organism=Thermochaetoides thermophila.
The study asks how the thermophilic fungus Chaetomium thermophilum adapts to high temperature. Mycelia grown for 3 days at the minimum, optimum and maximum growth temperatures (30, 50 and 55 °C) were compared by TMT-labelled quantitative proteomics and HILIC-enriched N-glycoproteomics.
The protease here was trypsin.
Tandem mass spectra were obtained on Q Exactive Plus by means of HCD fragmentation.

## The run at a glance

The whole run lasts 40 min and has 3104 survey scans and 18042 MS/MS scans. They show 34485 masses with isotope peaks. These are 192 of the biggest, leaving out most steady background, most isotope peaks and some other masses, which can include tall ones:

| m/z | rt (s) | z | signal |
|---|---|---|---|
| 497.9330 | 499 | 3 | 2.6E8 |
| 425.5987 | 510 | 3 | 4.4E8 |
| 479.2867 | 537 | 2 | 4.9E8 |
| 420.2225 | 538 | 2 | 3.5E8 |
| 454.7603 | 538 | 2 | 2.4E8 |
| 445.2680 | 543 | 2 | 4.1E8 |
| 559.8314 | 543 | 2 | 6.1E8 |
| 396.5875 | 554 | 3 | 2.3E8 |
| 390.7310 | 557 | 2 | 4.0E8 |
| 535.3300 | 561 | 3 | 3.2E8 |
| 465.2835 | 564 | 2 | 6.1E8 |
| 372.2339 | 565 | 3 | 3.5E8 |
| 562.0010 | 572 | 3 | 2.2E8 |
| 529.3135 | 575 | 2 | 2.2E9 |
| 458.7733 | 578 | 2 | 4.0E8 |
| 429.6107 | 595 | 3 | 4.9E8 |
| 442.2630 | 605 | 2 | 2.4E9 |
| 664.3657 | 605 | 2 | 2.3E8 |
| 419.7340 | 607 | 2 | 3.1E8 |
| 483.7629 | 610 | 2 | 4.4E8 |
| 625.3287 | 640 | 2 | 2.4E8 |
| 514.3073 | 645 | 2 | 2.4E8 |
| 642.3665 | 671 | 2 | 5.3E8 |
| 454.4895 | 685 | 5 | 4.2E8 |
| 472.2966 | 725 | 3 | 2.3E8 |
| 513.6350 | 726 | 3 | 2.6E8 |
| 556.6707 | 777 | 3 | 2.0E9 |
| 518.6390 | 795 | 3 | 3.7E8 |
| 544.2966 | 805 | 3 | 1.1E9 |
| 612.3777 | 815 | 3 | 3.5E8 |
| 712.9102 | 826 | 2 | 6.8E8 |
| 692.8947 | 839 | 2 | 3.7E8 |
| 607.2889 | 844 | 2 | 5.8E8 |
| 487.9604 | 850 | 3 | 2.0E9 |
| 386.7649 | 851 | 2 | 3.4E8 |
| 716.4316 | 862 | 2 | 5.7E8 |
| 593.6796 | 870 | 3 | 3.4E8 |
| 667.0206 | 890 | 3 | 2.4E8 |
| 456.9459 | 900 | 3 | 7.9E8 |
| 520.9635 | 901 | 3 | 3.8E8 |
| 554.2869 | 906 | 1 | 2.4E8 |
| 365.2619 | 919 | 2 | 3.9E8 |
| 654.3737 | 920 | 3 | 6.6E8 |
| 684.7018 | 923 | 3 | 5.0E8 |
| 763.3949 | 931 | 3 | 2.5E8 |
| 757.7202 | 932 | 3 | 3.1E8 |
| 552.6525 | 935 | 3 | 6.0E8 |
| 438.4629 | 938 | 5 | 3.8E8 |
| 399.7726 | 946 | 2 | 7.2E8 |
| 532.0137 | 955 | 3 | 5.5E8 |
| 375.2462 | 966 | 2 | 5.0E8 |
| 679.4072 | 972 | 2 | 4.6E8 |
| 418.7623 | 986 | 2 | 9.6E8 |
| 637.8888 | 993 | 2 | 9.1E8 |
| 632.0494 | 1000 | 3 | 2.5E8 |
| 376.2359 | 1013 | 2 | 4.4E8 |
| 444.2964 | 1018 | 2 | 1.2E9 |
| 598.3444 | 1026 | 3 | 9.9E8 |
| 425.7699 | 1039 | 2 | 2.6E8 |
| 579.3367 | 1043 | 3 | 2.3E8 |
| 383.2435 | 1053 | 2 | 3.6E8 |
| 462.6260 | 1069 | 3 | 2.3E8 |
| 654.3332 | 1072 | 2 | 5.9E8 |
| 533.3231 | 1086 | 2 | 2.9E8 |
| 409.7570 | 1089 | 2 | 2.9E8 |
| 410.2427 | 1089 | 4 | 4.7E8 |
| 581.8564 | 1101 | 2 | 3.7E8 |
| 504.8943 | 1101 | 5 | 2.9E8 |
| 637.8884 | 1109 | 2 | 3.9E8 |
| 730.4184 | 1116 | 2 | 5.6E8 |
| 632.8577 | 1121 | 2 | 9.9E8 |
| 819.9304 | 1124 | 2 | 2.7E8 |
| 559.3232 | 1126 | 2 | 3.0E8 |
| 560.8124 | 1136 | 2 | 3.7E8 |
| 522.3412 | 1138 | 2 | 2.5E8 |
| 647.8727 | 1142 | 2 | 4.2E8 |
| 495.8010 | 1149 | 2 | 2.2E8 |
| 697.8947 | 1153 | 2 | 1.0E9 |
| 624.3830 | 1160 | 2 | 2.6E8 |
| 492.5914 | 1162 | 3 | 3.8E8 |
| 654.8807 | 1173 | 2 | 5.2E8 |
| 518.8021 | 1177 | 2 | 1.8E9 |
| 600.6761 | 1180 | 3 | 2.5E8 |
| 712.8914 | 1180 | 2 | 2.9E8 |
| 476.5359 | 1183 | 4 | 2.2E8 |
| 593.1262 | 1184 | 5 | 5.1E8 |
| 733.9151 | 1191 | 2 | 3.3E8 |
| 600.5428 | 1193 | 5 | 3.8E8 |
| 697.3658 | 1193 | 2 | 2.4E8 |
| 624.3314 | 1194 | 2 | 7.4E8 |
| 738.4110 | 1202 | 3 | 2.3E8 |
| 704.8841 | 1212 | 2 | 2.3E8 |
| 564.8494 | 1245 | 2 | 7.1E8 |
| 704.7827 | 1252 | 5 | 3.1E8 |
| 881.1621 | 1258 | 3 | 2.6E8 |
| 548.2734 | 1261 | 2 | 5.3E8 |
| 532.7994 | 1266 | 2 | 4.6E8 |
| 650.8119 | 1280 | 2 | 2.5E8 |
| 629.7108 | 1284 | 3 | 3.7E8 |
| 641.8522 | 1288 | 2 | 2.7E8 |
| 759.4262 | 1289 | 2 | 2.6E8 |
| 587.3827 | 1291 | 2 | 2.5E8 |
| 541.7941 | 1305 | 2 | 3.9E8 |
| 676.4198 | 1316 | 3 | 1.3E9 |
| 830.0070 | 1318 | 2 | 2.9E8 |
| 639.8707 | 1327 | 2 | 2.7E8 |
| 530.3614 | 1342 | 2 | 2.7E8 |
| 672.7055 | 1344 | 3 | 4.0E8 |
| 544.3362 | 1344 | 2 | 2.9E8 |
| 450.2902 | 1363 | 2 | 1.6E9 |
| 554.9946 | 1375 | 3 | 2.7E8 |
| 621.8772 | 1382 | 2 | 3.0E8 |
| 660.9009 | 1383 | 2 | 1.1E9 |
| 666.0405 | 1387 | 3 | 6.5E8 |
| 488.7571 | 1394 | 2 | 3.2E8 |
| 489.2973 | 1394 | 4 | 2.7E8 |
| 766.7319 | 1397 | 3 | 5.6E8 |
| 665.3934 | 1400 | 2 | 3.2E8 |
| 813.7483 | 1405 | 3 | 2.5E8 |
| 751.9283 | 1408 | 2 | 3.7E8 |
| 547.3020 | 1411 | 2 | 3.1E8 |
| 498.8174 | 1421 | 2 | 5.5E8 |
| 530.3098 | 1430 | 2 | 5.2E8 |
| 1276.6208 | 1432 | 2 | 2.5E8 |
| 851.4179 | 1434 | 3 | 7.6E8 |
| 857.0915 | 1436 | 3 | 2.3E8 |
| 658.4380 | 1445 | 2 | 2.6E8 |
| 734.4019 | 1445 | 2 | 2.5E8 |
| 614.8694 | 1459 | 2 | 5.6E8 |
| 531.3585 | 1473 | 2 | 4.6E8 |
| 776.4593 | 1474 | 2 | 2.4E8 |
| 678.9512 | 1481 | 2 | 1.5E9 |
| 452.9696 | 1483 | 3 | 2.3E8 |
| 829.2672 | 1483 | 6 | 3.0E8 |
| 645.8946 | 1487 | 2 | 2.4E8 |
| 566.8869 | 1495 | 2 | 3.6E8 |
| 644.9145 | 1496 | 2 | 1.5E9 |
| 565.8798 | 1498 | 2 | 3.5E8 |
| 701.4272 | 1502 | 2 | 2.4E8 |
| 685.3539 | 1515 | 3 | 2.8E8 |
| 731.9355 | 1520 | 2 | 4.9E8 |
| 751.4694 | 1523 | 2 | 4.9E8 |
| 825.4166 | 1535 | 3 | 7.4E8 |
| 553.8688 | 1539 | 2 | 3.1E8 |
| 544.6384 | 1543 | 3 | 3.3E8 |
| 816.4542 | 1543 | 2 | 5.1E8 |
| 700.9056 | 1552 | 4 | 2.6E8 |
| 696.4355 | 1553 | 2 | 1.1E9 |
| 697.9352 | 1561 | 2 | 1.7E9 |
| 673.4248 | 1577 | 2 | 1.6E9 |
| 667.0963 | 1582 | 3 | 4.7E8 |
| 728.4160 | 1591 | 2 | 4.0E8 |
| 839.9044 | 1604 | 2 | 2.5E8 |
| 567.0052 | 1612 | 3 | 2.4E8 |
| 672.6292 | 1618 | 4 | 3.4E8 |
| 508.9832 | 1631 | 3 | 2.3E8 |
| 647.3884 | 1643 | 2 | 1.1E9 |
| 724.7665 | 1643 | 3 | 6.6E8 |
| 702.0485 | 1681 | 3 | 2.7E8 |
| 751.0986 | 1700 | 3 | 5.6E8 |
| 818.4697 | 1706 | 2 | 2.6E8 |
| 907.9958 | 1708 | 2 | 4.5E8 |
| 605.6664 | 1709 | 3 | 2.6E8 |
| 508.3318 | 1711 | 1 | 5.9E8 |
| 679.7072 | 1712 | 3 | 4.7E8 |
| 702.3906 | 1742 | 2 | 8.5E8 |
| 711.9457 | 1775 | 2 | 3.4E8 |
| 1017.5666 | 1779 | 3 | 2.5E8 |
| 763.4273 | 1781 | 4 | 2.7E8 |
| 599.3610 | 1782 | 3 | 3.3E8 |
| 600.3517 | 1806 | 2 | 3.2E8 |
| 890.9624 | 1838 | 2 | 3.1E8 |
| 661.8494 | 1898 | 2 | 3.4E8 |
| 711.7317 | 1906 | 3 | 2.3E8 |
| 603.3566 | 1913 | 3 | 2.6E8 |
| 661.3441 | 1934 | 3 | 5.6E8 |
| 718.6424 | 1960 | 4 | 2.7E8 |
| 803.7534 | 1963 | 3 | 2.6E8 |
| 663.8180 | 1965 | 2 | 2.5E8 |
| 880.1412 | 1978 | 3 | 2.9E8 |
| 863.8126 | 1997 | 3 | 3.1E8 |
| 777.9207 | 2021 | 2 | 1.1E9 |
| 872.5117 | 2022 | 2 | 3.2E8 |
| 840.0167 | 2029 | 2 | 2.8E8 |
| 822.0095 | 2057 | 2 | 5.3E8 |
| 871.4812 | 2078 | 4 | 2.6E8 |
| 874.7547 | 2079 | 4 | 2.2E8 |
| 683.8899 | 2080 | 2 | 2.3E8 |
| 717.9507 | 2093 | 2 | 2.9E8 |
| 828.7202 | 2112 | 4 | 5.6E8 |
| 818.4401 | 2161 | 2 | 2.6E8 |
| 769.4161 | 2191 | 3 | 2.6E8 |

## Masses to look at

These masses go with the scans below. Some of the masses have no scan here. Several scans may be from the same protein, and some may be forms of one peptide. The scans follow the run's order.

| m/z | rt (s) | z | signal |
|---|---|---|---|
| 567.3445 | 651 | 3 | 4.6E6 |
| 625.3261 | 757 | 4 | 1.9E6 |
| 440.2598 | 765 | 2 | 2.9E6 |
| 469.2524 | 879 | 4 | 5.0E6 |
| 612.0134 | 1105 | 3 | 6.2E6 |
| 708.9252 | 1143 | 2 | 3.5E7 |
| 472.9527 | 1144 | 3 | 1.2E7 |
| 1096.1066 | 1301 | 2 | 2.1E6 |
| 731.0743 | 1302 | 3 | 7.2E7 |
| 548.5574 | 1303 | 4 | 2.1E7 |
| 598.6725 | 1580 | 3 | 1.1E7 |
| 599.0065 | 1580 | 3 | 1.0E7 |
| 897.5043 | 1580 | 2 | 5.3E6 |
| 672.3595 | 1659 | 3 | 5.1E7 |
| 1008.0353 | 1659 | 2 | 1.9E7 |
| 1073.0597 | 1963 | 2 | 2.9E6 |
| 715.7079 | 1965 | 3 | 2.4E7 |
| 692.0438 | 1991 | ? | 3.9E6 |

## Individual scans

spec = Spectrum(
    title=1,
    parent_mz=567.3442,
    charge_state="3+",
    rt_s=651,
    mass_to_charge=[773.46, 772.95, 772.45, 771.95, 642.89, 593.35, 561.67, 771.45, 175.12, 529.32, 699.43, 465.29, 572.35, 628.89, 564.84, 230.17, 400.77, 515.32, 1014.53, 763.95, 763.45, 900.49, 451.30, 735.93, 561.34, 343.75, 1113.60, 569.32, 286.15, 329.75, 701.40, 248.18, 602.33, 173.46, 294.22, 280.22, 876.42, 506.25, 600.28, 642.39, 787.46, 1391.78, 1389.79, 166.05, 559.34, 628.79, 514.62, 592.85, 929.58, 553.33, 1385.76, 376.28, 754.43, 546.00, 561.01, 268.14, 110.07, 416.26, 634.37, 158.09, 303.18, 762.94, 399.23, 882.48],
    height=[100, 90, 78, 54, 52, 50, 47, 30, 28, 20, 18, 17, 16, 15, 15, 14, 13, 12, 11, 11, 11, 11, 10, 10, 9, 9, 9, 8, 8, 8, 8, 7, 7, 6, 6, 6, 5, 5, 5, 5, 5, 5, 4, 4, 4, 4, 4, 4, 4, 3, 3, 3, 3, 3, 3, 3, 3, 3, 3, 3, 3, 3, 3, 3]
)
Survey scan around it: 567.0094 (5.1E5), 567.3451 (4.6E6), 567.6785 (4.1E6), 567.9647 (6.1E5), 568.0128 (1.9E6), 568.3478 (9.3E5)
Assignment: [+229.1629]-K[+229.1629]VNEQAGVIQR
Match confidence: confident, 99%
What each peak is: 642.89 b8++ | 593.35 b7++ | 561.67 parent-NH3+++ | 771.45 y7+ | 175.12 y1+ | 529.32 b5++ | 699.43 b9++ | 465.29 b4++ | 572.35 y5+ | 564.84 b6++ | 230.17 tag ion | 400.77 b3++ | 515.32 y4+ | 1014.53 y9+ | 763.45 b10++ | 900.49 y8+ | 561.34 parent-H2O+++ | 343.75 b2++ | 1113.60 y10+ | 286.15 y2-NH3+ | 294.22 b1++ | 929.58 b4+ | 754.43 y7-NH3+ | 416.26 y3+ | 634.37 b8-NH3++ | 158.09 y1-NH3+ | 303.18 y2+ | 399.23 y3-NH3+ | 882.48 y8-H2O+

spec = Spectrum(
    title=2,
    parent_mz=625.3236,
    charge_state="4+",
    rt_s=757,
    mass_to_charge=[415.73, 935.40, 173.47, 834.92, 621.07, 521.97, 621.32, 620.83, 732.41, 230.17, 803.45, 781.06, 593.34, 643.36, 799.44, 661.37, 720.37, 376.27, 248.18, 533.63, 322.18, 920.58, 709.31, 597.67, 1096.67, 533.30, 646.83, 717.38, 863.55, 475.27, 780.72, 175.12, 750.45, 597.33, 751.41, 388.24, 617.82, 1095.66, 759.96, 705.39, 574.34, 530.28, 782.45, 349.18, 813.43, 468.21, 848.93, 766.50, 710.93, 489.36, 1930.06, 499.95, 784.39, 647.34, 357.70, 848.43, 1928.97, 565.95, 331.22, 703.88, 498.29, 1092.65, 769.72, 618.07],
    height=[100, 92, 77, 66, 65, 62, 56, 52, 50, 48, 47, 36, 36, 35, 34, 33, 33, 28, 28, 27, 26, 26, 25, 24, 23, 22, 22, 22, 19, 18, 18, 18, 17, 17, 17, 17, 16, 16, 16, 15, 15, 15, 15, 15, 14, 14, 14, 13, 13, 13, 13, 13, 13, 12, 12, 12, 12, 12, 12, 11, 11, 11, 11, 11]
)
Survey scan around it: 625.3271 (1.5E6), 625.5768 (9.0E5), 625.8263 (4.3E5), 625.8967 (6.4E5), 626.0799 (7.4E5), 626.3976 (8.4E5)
Assignment: [+229.1629]-RELSDTQFK[+229.1629]PESGSESSR
Match confidence: fairly confident, 90%
What each peak is: 415.73 b5++ | 935.40 y9+ | 834.92 y13++ | 621.07 parent-NH3++++ | 521.97 b9+++ | 621.32 parent-NH3++++ isotope | 620.83 parent-H2O++++ | 230.17 tag ion | 720.37 y11++ | 709.31 y7+ | 597.67 b11+++ isotope | 646.83 y10++ | 717.38 b15+++ | 175.12 y1+ | 597.33 b11+++ | 530.28 b7++ | 782.45 b9++ | 349.18 y3+ | 813.43 b5-NH3+ | 468.21 y9++ | 784.39 y12++ | 498.29 b2-NH3+

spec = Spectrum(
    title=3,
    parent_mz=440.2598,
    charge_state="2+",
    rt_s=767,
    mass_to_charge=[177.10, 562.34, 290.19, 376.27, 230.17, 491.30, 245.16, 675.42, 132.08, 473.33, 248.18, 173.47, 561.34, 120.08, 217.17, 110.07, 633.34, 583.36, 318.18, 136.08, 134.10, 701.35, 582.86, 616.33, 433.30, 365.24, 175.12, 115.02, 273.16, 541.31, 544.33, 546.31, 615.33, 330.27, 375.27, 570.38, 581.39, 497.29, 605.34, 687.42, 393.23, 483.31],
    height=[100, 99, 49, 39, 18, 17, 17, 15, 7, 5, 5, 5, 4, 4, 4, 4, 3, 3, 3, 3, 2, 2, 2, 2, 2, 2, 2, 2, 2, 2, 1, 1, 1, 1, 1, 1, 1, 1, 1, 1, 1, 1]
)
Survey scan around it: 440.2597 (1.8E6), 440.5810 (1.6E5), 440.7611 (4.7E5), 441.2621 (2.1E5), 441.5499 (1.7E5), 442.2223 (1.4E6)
Assignment: no confident match

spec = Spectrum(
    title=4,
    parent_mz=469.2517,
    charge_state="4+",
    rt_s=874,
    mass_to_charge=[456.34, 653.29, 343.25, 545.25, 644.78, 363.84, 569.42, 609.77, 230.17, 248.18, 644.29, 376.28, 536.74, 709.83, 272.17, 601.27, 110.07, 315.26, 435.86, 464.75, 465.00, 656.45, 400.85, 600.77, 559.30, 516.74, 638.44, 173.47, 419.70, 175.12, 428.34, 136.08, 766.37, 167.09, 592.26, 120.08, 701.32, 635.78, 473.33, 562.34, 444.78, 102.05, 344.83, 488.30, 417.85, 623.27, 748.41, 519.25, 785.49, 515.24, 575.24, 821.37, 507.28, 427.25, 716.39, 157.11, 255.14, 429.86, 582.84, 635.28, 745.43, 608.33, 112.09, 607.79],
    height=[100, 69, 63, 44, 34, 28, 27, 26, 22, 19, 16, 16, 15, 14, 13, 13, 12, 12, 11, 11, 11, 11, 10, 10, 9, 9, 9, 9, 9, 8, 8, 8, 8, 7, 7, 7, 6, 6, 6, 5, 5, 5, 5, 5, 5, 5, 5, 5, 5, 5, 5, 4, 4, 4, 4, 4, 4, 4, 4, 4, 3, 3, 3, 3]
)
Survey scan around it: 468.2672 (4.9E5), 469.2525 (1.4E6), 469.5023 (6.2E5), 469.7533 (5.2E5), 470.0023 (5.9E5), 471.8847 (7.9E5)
Assignment: [+229.1629]-LLLSEGH[+57.0215]SC[+57.0215]YRPR
Match confidence: fairly confident, 90%
What each peak is: 456.34 b2+ | 653.29 y10++ | 343.25 b1+ | 545.25 y8++ | 644.78 y10-NH3++ | 363.84 y8+++ | 569.42 b3+ | 609.77 y9++ | 230.17 tag ion | 644.29 y10-H2O++ | 536.74 y8-NH3++ | 709.83 y11++ | 272.17 y2+ | 601.27 y9-NH3++ | 110.07 Imm-H | 315.26 a1+ | 435.86 y10+++ | 464.75 parent-H2O++++ | 465.00 parent-NH3++++ | 656.45 b4+ | 600.77 y9-H2O++ | 516.74 y7++ | 638.44 b4-H2O+ | 419.70 y6++ | 175.12 y1+ | 428.34 a2+ | 136.08 Imm-Y | 766.37 y12++ | 701.32 y11-NH3++ | 102.05 Imm-E | 344.83 y7+++ | 785.49 b5+ | 821.37 y6-NH3+ | 157.11 y1-H2O+ | 255.14 y2-NH3+ | 112.09 Imm-R-NH3

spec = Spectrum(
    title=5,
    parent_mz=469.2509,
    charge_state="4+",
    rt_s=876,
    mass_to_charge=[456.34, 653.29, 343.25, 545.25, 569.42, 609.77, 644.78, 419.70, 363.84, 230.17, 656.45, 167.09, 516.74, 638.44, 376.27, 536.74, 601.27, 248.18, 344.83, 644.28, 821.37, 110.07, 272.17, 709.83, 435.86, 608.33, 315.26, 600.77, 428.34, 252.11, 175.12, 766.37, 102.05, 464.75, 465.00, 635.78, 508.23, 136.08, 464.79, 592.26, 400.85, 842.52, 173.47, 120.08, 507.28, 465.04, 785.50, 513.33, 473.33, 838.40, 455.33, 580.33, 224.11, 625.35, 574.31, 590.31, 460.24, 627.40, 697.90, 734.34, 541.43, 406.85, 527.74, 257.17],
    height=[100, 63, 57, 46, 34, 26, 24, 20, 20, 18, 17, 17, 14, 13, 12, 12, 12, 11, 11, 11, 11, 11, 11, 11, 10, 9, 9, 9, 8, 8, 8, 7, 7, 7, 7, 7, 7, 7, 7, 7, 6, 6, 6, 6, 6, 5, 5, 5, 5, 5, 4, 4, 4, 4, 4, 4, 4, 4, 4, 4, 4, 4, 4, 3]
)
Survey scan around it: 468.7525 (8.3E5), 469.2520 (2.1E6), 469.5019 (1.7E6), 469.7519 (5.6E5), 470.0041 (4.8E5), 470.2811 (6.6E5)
Same precursor as scan 4 and at about the same time. Recurring here: that scan's y7+++, y8++, y8+++, y9++, y10++, y10+++, y11++ and y12++.
Assignment: [+229.1629]-LLLSEGH[+57.0215]SC[+57.0215]YRPR
Match confidence: fairly confident, 90%
What each peak is: 456.34 b2+ | 653.29 y10++ | 343.25 b1+ | 545.25 y8++ | 569.42 b3+ | 609.77 y9++ | 644.78 y10-NH3++ | 419.70 y6++ | 363.84 y8+++ | 230.17 tag ion | 656.45 b4+ | 516.74 y7++ | 638.44 b4-H2O+ | 536.74 y8-NH3++ | 601.27 y9-NH3++ | 344.83 y7+++ | 644.28 y10-H2O++ | 821.37 y6-NH3+ | 110.07 Imm-H | 272.17 y2+ | 709.83 y11++ | 435.86 y10+++ | 315.26 a1+ | 600.77 y9-H2O++ | 428.34 a2+ | 252.11 int GH[+57.0215] | 175.12 y1+ | 766.37 y12++ | 102.05 Imm-E | 464.75 parent-H2O++++ | 465.00 parent-NH3++++ | 508.23 y7-NH3++ | 136.08 Imm-Y | 842.52 b6+ | 785.50 b5+ | 838.40 y6+ | 224.11 int GH[+57.0215]-CO | 574.31 y4-NH3+ | 734.34 y5-NH3+ | 541.43 a3+ | 406.85 y9+++

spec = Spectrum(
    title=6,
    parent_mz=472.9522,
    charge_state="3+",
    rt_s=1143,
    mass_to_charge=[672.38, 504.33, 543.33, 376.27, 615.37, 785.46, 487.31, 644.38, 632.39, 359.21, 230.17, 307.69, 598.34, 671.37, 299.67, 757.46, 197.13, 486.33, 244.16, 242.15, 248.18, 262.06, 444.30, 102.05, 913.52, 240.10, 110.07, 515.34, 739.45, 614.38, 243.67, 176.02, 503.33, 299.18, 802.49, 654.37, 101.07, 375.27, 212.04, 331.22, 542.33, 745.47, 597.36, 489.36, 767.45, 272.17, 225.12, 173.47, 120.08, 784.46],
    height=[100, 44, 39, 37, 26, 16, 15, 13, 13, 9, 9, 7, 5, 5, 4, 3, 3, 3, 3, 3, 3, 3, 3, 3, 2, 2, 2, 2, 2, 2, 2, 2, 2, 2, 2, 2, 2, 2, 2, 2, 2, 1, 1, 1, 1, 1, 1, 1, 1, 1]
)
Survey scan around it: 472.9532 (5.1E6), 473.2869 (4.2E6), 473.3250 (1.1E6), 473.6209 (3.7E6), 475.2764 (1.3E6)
Assignment: [+229.1629]-ELAELQQK[+229.1629]
Match confidence: confident, 99%
What each peak is: 672.38 b4+ | 504.33 y2+ | 543.33 b3+ | 376.27 y1+ | 615.37 y3-NH3+ | 785.46 b5+ | 487.31 y2-NH3+ | 644.38 a4+ | 632.39 y3+ | 359.21 b1+ | 230.17 tag ion | 757.46 a5+ | 486.33 y2-H2O+ | 244.16 y2-NH3++ | 242.15 int LQ | 444.30 a2+ | 102.05 Imm-E | 913.52 b6+ | 515.34 a3+ | 614.38 y3-H2O+ | 654.37 b4-H2O+ | 101.07 Imm-Q | 331.22 a1+ | 745.47 y4+ | 767.45 b5-H2O+

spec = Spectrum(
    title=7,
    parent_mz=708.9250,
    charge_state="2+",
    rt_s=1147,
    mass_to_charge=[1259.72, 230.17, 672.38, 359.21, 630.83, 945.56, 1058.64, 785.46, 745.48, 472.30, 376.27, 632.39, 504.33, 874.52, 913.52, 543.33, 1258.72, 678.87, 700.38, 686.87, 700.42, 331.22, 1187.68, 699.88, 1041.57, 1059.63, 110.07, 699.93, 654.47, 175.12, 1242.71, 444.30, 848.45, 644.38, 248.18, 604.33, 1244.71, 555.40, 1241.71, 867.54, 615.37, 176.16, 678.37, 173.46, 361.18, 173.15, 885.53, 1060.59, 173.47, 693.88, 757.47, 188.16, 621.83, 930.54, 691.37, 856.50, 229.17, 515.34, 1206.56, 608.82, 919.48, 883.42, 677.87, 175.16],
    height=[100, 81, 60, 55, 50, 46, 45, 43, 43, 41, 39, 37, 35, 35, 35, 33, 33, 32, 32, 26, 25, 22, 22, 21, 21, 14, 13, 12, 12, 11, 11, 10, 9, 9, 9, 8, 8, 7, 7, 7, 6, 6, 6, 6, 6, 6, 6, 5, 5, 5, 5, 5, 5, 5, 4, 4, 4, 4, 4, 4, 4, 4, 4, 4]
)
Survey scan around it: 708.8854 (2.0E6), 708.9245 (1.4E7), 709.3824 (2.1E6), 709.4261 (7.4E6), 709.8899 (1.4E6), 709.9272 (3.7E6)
The same neutral mass as scan 6, at another charge and at about the same time. Shared peaks include that scan's b3+, b4+, b5+, b6+, y1+, y2+, y3+ and y4+.
Assignment: [+229.1629]-ELAELQQK[+229.1629]
Match confidence: confident, 99%
What each peak is: 230.17 tag ion | 672.38 b4+ | 359.21 b1+ | 945.56 y6+ | 1058.64 y7+ | 785.46 b5+ | 745.48 y4+ | 472.30 b2+ | 376.27 y1+ | 632.39 y3+ | 504.33 y2+ | 874.52 y5+ | 913.52 b6+ | 543.33 b3+ | 331.22 a1+ | 1041.57 b7+ | 444.30 a2+ | 644.38 a4+ | 615.37 y3-NH3+ | 885.53 a6+ | 757.47 a5+ | 856.50 y5-H2O+ | 515.34 a3+

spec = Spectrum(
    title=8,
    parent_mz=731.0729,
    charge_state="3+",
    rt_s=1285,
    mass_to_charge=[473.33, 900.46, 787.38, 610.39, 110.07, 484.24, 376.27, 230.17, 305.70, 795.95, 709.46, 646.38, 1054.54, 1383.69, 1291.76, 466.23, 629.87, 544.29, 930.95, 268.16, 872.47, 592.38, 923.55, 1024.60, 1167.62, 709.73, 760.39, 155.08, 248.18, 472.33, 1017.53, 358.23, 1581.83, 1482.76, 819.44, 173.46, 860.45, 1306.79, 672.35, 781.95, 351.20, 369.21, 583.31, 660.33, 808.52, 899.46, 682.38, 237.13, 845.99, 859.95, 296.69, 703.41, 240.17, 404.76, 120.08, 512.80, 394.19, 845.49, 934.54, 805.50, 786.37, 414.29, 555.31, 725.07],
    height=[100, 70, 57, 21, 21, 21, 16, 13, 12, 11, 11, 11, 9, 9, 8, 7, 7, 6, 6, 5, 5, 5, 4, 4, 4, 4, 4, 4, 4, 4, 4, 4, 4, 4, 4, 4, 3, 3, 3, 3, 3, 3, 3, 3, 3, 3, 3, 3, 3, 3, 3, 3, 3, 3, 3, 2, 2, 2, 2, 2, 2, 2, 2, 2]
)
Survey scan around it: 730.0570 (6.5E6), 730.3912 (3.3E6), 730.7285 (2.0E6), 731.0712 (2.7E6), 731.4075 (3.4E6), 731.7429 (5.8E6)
Assignment: [+229.1629]-QGEQDIPGLTDVVHPK[+229.1629]
Match confidence: confident, 99%
What each peak is: 473.33 y2+ | 900.46 b6+ | 787.38 b5+ | 610.39 y3+ | 110.07 Imm-H | 484.24 int PGLTD | 376.27 y1+ | 230.17 tag ion | 305.70 y3++ | 709.46 y4+ | 646.38 y10++ | 1054.54 b8+ | 1383.69 b11+ | 1291.76 y10+ | 544.29 b3+ | 268.16 int IPG | 872.47 a6+ | 592.38 y3-H2O+ | 923.55 y6+ | 1024.60 y7+ | 1167.62 b9+ | 155.08 int PG | 358.23 b1+ | 1581.83 b13+ | 1482.76 b12+ | 860.45 b14++ isotope | 672.35 b4+ | 369.21 int PGLT | 583.31 int PGLTDV | 808.52 y5+ | 237.13 int VH | 859.95 b14++ | 404.76 y5++ | 512.80 y7++ | 725.07 parent-H2O+++

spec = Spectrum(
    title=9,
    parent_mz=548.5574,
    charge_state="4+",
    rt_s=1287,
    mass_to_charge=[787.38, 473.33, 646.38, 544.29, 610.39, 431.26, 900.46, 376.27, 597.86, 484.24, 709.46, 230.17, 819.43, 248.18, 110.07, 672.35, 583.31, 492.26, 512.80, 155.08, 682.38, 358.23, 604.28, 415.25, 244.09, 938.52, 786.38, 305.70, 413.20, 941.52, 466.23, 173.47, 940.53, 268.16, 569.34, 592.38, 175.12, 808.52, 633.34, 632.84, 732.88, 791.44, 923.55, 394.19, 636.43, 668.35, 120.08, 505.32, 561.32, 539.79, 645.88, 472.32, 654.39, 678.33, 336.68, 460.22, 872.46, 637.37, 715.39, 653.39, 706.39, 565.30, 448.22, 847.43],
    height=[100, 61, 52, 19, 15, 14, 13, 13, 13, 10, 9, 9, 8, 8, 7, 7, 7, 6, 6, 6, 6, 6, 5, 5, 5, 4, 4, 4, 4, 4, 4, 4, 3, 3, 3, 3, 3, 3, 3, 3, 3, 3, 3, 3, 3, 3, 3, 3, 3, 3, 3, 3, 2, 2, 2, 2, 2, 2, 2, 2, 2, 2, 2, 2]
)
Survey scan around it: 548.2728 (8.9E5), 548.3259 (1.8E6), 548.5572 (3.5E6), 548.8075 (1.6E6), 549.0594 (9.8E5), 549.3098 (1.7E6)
The same neutral mass as scan 8, in a different charge state and at about the same time. Recurring here: that scan's y2+, y3+, y3++, y4+, y5+, y6+, y7++ and y10++.
Assignment: [+229.1629]-QGEQDIPGLTDVVHPK[+229.1629]
Match confidence: confident, 99%
What each peak is: 787.38 b5+ | 473.33 y2+ | 646.38 y10++ | 544.29 b3+ | 610.39 y3+ | 431.26 y10+++ | 900.46 b6+ | 376.27 y1+ | 597.86 y9++ | 484.24 int PGLTD | 709.46 y4+ | 230.17 tag ion | 110.07 Imm-H | 672.35 b4+ | 583.31 int PGLTDV | 512.80 y7++ | 155.08 int PG | 358.23 b1+ | 415.25 b2+ | 244.09 int QD | 305.70 y3++ | 268.16 int IPG | 569.34 y8++ | 592.38 y3-H2O+ | 808.52 y5+ | 923.55 y6+ | 872.46 a6+ | 637.37 y10-H2O++

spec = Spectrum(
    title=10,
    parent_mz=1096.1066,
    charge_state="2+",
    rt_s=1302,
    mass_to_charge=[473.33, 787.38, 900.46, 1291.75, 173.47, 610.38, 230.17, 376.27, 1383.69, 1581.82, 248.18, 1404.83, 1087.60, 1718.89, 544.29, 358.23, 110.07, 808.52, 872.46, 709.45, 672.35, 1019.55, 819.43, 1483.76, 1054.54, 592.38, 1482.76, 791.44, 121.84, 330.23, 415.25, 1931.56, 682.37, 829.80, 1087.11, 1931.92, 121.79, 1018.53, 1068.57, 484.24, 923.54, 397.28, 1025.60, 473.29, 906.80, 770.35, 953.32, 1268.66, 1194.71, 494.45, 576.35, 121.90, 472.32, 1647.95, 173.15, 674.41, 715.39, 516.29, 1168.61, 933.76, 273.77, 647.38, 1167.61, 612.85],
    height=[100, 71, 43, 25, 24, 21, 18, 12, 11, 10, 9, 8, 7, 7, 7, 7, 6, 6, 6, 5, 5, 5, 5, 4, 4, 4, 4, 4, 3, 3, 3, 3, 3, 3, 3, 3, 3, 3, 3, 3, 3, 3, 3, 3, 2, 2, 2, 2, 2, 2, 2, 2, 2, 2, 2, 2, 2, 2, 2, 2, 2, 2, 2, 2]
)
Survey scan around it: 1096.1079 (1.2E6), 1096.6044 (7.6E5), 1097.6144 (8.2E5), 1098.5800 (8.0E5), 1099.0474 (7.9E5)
Same neutral mass as scan 8, in a different charge state and at about the same time. Shared peaks include scan 8's b13+, y1+, y2+, y3+, y4+, y5+, y6+ and y10+.
Assignment: [+229.1629]-QGEQDIPGLTDVVHPK[+229.1629]
Match confidence: confident, 99%
What each peak is: 473.33 y2+ | 787.38 b5+ | 900.46 b6+ | 1291.75 y10+ | 610.38 y3+ | 230.17 tag ion | 376.27 y1+ | 1383.69 b11+ | 1581.82 b13+ | 1404.83 y11+ | 1087.60 parent-NH3++ | 1718.89 b14+ | 544.29 b3+ | 358.23 b1+ | 110.07 Imm-H | 808.52 y5+ | 872.46 a6+ | 709.45 y4+ | 672.35 b4+ | 1483.76 b12+ isotope | 1054.54 b8+ | 592.38 y3-H2O+ | 1482.76 b12+ | 330.23 a1+ | 415.25 b2+ | 1087.11 parent-H2O++ | 484.24 int PGLTD | 923.54 y6+ | 770.35 b5-NH3+ | 1268.66 b10+ | 1194.71 y9+ | 1647.95 y13+ | 516.29 a3+ | 1168.61 b9+ isotope | 1167.61 b9+

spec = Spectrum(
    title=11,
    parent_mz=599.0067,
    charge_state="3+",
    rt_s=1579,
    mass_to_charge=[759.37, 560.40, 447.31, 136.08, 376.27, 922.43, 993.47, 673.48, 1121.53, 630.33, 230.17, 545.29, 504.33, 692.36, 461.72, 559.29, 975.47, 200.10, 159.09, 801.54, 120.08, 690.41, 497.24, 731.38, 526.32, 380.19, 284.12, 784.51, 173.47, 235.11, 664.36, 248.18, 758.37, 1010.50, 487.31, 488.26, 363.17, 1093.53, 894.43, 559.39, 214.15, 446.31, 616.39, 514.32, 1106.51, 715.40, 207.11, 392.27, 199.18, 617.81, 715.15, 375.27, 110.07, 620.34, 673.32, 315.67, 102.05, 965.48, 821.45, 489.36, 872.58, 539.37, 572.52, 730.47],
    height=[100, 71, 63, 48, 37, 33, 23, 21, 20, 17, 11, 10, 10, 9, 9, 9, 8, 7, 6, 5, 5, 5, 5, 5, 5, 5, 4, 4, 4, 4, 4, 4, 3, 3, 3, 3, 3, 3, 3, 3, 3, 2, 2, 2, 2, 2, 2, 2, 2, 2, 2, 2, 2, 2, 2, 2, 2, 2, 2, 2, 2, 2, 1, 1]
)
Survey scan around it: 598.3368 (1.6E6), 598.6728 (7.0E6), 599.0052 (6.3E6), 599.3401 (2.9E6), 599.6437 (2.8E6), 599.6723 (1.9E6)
Assignment: [+229.1629]-EEAAEYAQILAK[+229.1629] selected as M+1
Match confidence: confident, 99%
What each peak is: 759.37 b5+ | 560.40 y3+ | 447.31 y2+ | 136.08 Imm-Y | 376.27 y1+ | 922.43 b6+ | 993.47 b7+ | 673.48 y4+ | 1121.53 b8+ | 630.33 b4+ | 230.17 tag ion | 559.29 b3+ | 200.10 int AQ | 801.54 y5+ | 731.38 a5+ | 784.51 y5-NH3+ | 235.11 int YA | 488.26 b2+ | 363.17 int YAQ | 1093.53 a8+ | 894.43 a6+ | 207.11 int YA-CO | 102.05 Imm-E | 965.48 a7+ | 872.58 y6+

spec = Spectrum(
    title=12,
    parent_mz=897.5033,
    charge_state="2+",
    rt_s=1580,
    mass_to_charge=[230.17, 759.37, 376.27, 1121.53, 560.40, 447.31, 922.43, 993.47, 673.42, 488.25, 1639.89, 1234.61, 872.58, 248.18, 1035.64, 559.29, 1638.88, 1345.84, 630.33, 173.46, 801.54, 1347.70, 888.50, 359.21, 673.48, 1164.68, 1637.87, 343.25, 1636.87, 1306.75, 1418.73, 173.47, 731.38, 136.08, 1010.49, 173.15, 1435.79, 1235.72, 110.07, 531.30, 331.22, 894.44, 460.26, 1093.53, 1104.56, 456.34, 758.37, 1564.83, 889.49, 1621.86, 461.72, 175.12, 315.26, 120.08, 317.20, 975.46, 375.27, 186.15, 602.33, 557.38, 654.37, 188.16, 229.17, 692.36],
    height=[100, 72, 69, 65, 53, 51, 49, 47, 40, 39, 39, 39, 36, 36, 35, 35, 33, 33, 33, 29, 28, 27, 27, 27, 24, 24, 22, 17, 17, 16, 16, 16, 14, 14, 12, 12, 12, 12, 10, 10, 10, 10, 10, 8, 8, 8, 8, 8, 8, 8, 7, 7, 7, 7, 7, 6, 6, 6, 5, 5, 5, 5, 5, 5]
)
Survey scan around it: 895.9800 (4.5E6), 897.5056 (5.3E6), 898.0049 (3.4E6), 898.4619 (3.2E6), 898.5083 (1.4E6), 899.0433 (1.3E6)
Assignment: [+229.1629]-EEAAEYAQILAK[+229.1629]
Match confidence: confident, 99%
What each peak is: 230.17 tag ion | 759.37 b5+ | 376.27 y1+ | 1121.53 b8+ | 560.40 y3+ | 447.31 y2+ | 922.43 b6+ | 993.47 b7+ | 488.25 b2+ | 1234.61 b9+ | 872.58 y6+ | 1035.64 y7+ | 559.29 b3+ | 630.33 b4+ | 801.54 y5+ | 1347.70 b10+ | 888.50 parent-H2O++ | 359.21 b1+ | 673.48 y4+ | 1164.68 y8+ | 1306.75 y10+ | 1418.73 b11+ | 731.38 a5+ | 136.08 Imm-Y | 1435.79 y11+ | 1235.72 y9+ | 531.30 a3+ | 331.22 a1+ | 894.44 a6+ | 460.26 a2+ | 1093.53 a8+ | 975.46 b7-H2O+ | 602.33 a4+

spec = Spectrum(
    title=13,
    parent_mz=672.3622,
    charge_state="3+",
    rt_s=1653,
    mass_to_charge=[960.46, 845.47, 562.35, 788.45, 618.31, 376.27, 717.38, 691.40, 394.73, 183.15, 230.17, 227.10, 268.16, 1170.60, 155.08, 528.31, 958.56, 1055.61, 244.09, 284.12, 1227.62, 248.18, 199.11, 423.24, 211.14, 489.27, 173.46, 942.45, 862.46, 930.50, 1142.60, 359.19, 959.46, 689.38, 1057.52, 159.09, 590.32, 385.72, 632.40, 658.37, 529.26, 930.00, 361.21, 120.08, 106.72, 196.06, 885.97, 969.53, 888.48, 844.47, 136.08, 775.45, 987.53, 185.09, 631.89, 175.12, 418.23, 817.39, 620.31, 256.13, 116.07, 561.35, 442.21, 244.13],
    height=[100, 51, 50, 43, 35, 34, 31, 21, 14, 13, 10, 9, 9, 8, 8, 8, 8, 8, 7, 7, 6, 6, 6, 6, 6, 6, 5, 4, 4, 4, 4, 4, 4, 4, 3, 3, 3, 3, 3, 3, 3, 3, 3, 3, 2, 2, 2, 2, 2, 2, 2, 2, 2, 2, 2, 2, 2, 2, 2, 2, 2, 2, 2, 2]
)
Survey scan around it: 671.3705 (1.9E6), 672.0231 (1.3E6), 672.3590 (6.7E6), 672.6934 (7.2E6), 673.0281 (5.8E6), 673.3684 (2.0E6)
Assignment: [+229.1629]-MGAEVAGDPLGPEWK[+229.1629]
Match confidence: confident, 99%
What each peak is: 960.46 b8+ | 845.47 y5+ | 562.35 y2+ | 788.45 y4+ | 618.31 b4+ | 376.27 y1+ | 717.38 b5+ | 691.40 y3+ | 394.73 y4++ | 183.15 int PL-CO | 230.17 tag ion | 227.10 int PE | 268.16 int PLG | 1170.60 b10+ | 155.08 int GP | 528.31 y7++ | 958.56 y6+ | 1055.61 y7+ | 244.09 int AGD | 284.12 int GPE | 1227.62 b11+ | 199.11 int PE-CO | 423.24 y5++ | 211.14 int PL | 489.27 b3+ | 942.45 b8-H2O+ | 1142.60 a10+ | 689.38 a5+ | 1057.52 b9+ | 159.09 Imm-W | 590.32 a4+ | 385.72 y4-H2O++ | 361.21 b1+ | 418.23 b2+

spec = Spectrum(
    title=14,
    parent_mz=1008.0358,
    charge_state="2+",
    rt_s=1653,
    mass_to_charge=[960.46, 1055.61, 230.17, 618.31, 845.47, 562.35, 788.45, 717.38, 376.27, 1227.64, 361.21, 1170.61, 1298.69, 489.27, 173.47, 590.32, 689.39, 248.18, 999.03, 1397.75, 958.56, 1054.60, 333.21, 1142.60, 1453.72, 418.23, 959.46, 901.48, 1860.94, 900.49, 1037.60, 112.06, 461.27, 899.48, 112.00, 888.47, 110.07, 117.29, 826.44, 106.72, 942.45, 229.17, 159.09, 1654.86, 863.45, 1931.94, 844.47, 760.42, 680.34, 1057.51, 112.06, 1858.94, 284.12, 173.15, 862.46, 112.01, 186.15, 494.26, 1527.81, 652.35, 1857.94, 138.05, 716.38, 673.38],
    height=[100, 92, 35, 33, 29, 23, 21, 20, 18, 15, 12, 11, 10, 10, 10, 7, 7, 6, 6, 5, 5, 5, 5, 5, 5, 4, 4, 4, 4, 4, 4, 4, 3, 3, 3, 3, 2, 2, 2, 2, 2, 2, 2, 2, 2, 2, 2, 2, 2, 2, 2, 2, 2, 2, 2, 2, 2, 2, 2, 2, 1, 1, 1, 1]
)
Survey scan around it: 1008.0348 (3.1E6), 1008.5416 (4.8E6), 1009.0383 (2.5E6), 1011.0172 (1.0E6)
Same neutral mass as scan 13, at another charge and at about the same time. Recurring here: scan 13's b9+, b10+, y1+, y2+, y4+, y5+, y6+ and y7+.
Assignment: [+229.1629]-MGAEVAGDPLGPEWK[+229.1629]
Match confidence: confident, 99%
What each peak is: 960.46 b8+ | 1055.61 y7+ | 230.17 tag ion | 618.31 b4+ | 845.47 y5+ | 562.35 y2+ | 788.45 y4+ | 717.38 b5+ | 376.27 y1+ | 361.21 b1+ | 1170.61 b10+ | 1298.69 y10+ | 489.27 b3+ | 590.32 a4+ | 689.39 a5+ | 999.03 parent-H2O++ | 1397.75 y11+ | 958.56 y6+ | 333.21 a1+ | 1142.60 a10+ | 1453.72 b13+ | 418.23 b2+ | 1037.60 y7-H2O+ | 461.27 a3+ | 942.45 b8-H2O+ | 159.09 Imm-W | 1654.86 y14+ | 680.34 int PLGPEW | 1057.51 b9+ | 284.12 int GPE | 494.26 int PLGPE | 673.38 y3-H2O+

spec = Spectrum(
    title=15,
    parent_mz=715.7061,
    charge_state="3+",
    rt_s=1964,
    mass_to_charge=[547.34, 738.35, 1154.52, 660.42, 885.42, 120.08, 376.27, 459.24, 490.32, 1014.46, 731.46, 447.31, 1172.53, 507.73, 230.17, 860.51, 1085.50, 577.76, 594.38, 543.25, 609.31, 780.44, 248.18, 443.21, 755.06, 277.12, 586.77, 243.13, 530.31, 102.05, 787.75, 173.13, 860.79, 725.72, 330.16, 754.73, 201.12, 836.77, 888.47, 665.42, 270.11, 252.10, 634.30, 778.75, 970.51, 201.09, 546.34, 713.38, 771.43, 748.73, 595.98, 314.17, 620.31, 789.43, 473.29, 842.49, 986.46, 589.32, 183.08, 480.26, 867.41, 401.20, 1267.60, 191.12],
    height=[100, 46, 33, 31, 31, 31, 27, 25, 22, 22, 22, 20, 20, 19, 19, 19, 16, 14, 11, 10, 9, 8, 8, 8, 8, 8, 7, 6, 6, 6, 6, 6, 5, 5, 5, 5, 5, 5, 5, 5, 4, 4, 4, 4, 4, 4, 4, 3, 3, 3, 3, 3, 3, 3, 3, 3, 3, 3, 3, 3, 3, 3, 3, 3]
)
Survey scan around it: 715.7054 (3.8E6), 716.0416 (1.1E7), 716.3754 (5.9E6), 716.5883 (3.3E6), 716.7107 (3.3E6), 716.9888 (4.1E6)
Assignment: [+229.1629]-SYEEFEASIEALGNK[+229.1629]
Match confidence: confident, 99%
What each peak is: 547.34 y3+ | 738.35 b4+ | 1154.52 b8-H2O+ | 660.42 y4+ | 885.42 b5+ | 120.08 Imm-F | 376.27 y1+ | 490.32 y2+ | 1014.46 b6+ | 731.46 y5+ | 1172.53 b8+ | 230.17 tag ion | 860.51 y6+ | 1085.50 b7+ | 609.31 b3+ | 277.12 int EF | 243.13 int IE | 530.31 y3-NH3+ | 102.05 Imm-E | 173.13 int SI-CO | 330.16 int SIE | 201.12 int SI | 201.09 int EA | 314.17 int IEA | 473.29 y2-NH3+ | 842.49 y6-H2O+ | 986.46 a6+ | 183.08 int EA-H2O | 480.26 b2+ | 867.41 b5-H2O+ | 401.20 int EASI | 1267.60 b9-H2O+

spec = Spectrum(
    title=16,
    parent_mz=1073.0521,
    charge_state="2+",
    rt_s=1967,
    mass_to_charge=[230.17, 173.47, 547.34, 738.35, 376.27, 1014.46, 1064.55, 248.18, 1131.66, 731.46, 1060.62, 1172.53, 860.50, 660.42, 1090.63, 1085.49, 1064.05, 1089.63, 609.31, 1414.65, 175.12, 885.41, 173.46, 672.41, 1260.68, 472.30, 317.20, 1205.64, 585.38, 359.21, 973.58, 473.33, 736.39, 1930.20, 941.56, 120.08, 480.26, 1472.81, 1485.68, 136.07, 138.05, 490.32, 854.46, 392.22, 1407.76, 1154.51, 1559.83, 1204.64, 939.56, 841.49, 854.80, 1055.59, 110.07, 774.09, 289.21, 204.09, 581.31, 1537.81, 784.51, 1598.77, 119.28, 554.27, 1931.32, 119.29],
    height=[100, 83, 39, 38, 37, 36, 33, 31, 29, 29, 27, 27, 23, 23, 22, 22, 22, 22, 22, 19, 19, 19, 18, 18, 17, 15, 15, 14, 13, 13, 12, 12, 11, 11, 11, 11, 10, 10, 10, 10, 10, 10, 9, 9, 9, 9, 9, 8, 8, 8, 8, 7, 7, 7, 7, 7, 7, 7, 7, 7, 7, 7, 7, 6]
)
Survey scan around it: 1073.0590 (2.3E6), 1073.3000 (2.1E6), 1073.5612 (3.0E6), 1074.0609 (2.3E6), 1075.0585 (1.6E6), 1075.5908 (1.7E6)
The same neutral mass as scan 15, in a different charge state and at about the same time. Recurring here: that scan's b7+, b8+, y1+, y2+, y3+, y4+, y5+ and y6+.
Assignment: [+229.1629]-SYEEFEASIEALGNK[+229.1629]
Match confidence: confident, 99%
What each peak is: 230.17 tag ion | 547.34 y3+ | 738.35 b4+ | 376.27 y1+ | 1014.46 b6+ | 1064.55 parent-NH3++ | 1131.66 y9+ | 731.46 y5+ | 1060.62 y8+ | 1172.53 b8+ | 860.50 y6+ | 660.42 y4+ | 1085.49 b7+ | 1064.05 parent-H2O++ | 609.31 b3+ | 1414.65 b10+ | 885.41 b5+ | 1260.68 y10+ | 317.20 b1+ | 973.58 y7+ | 120.08 Imm-F | 480.26 b2+ | 1485.68 b11+ | 136.07 Imm-Y | 490.32 y2+ | 1407.76 y11+ | 1154.51 b8-H2O+ | 289.21 a1+ | 581.31 a3+ | 1598.77 b12+

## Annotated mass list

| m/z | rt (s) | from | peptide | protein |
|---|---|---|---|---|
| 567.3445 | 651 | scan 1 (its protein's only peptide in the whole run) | [+229.1629]-K[+229.1629]VNEQAGVIQR | Putative F-box protein (G0SFC7) (rests on one peptide) |
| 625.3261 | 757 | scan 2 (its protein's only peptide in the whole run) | [+229.1629]-RELSDTQFK[+229.1629]PESGSESSR | Uncharacterized protein (G0SFF3) (rests on one peptide) |
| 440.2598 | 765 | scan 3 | unknown | - |
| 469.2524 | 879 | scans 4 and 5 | [+229.1629]-LLLSEGH[+57.0215]SC[+57.0215]YRPR | 40S ribosomal protein S6 (G0RY43) |
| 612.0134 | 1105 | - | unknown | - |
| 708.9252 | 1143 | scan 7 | [+229.1629]-ELAELQQK[+229.1629] | Phosducin-like protein (G0S1S3) |
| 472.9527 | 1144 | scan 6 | [+229.1629]-ELAELQQK[+229.1629] | Phosducin-like protein (G0S1S3) |
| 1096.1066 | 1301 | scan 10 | [+229.1629]-QGEQDIPGLTDVVHPK[+229.1629] | 40S ribosomal protein S6 (G0RY43) |
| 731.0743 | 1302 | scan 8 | [+229.1629]-QGEQDIPGLTDVVHPK[+229.1629] | 40S ribosomal protein S6 (G0RY43) |
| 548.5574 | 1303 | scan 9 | [+229.1629]-QGEQDIPGLTDVVHPK[+229.1629] | 40S ribosomal protein S6 (G0RY43) |
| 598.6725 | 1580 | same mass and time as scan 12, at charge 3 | [+229.1629]-EEAAEYAQILAK[+229.1629] | 40S ribosomal protein S6 (G0RY43) |
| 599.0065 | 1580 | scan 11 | [+229.1629]-EEAAEYAQILAK[+229.1629] selected as M+1 | 40S ribosomal protein S6 (G0RY43) |
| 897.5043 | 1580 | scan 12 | [+229.1629]-EEAAEYAQILAK[+229.1629] | 40S ribosomal protein S6 (G0RY43) |
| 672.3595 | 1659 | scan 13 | [+229.1629]-MGAEVAGDPLGPEWK[+229.1629] | 40S ribosomal protein S6 (G0RY43) |
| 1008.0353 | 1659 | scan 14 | [+229.1629]-MGAEVAGDPLGPEWK[+229.1629] | 40S ribosomal protein S6 (G0RY43) |
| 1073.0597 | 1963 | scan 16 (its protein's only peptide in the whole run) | [+229.1629]-SYEEFEASIEALGNK[+229.1629] | Endo-chitosanase (G0S7C3) (rests on one peptide) |
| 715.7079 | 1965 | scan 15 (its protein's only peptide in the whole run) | [+229.1629]-SYEEFEASIEALGNK[+229.1629] | Endo-chitosanase (G0S7C3) (rests on one peptide) |
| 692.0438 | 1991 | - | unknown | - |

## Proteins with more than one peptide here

- Scans 4, 5, 8, 9, 10, 11, 12, 13 and 14: 4 peptides of 40S ribosomal protein S6 (CTHT_0005340, G0RY43, Chaetomium thermophilum). These scans cover residues 32-46, 75-87, 116-131 and 206-217 of its 239 residues.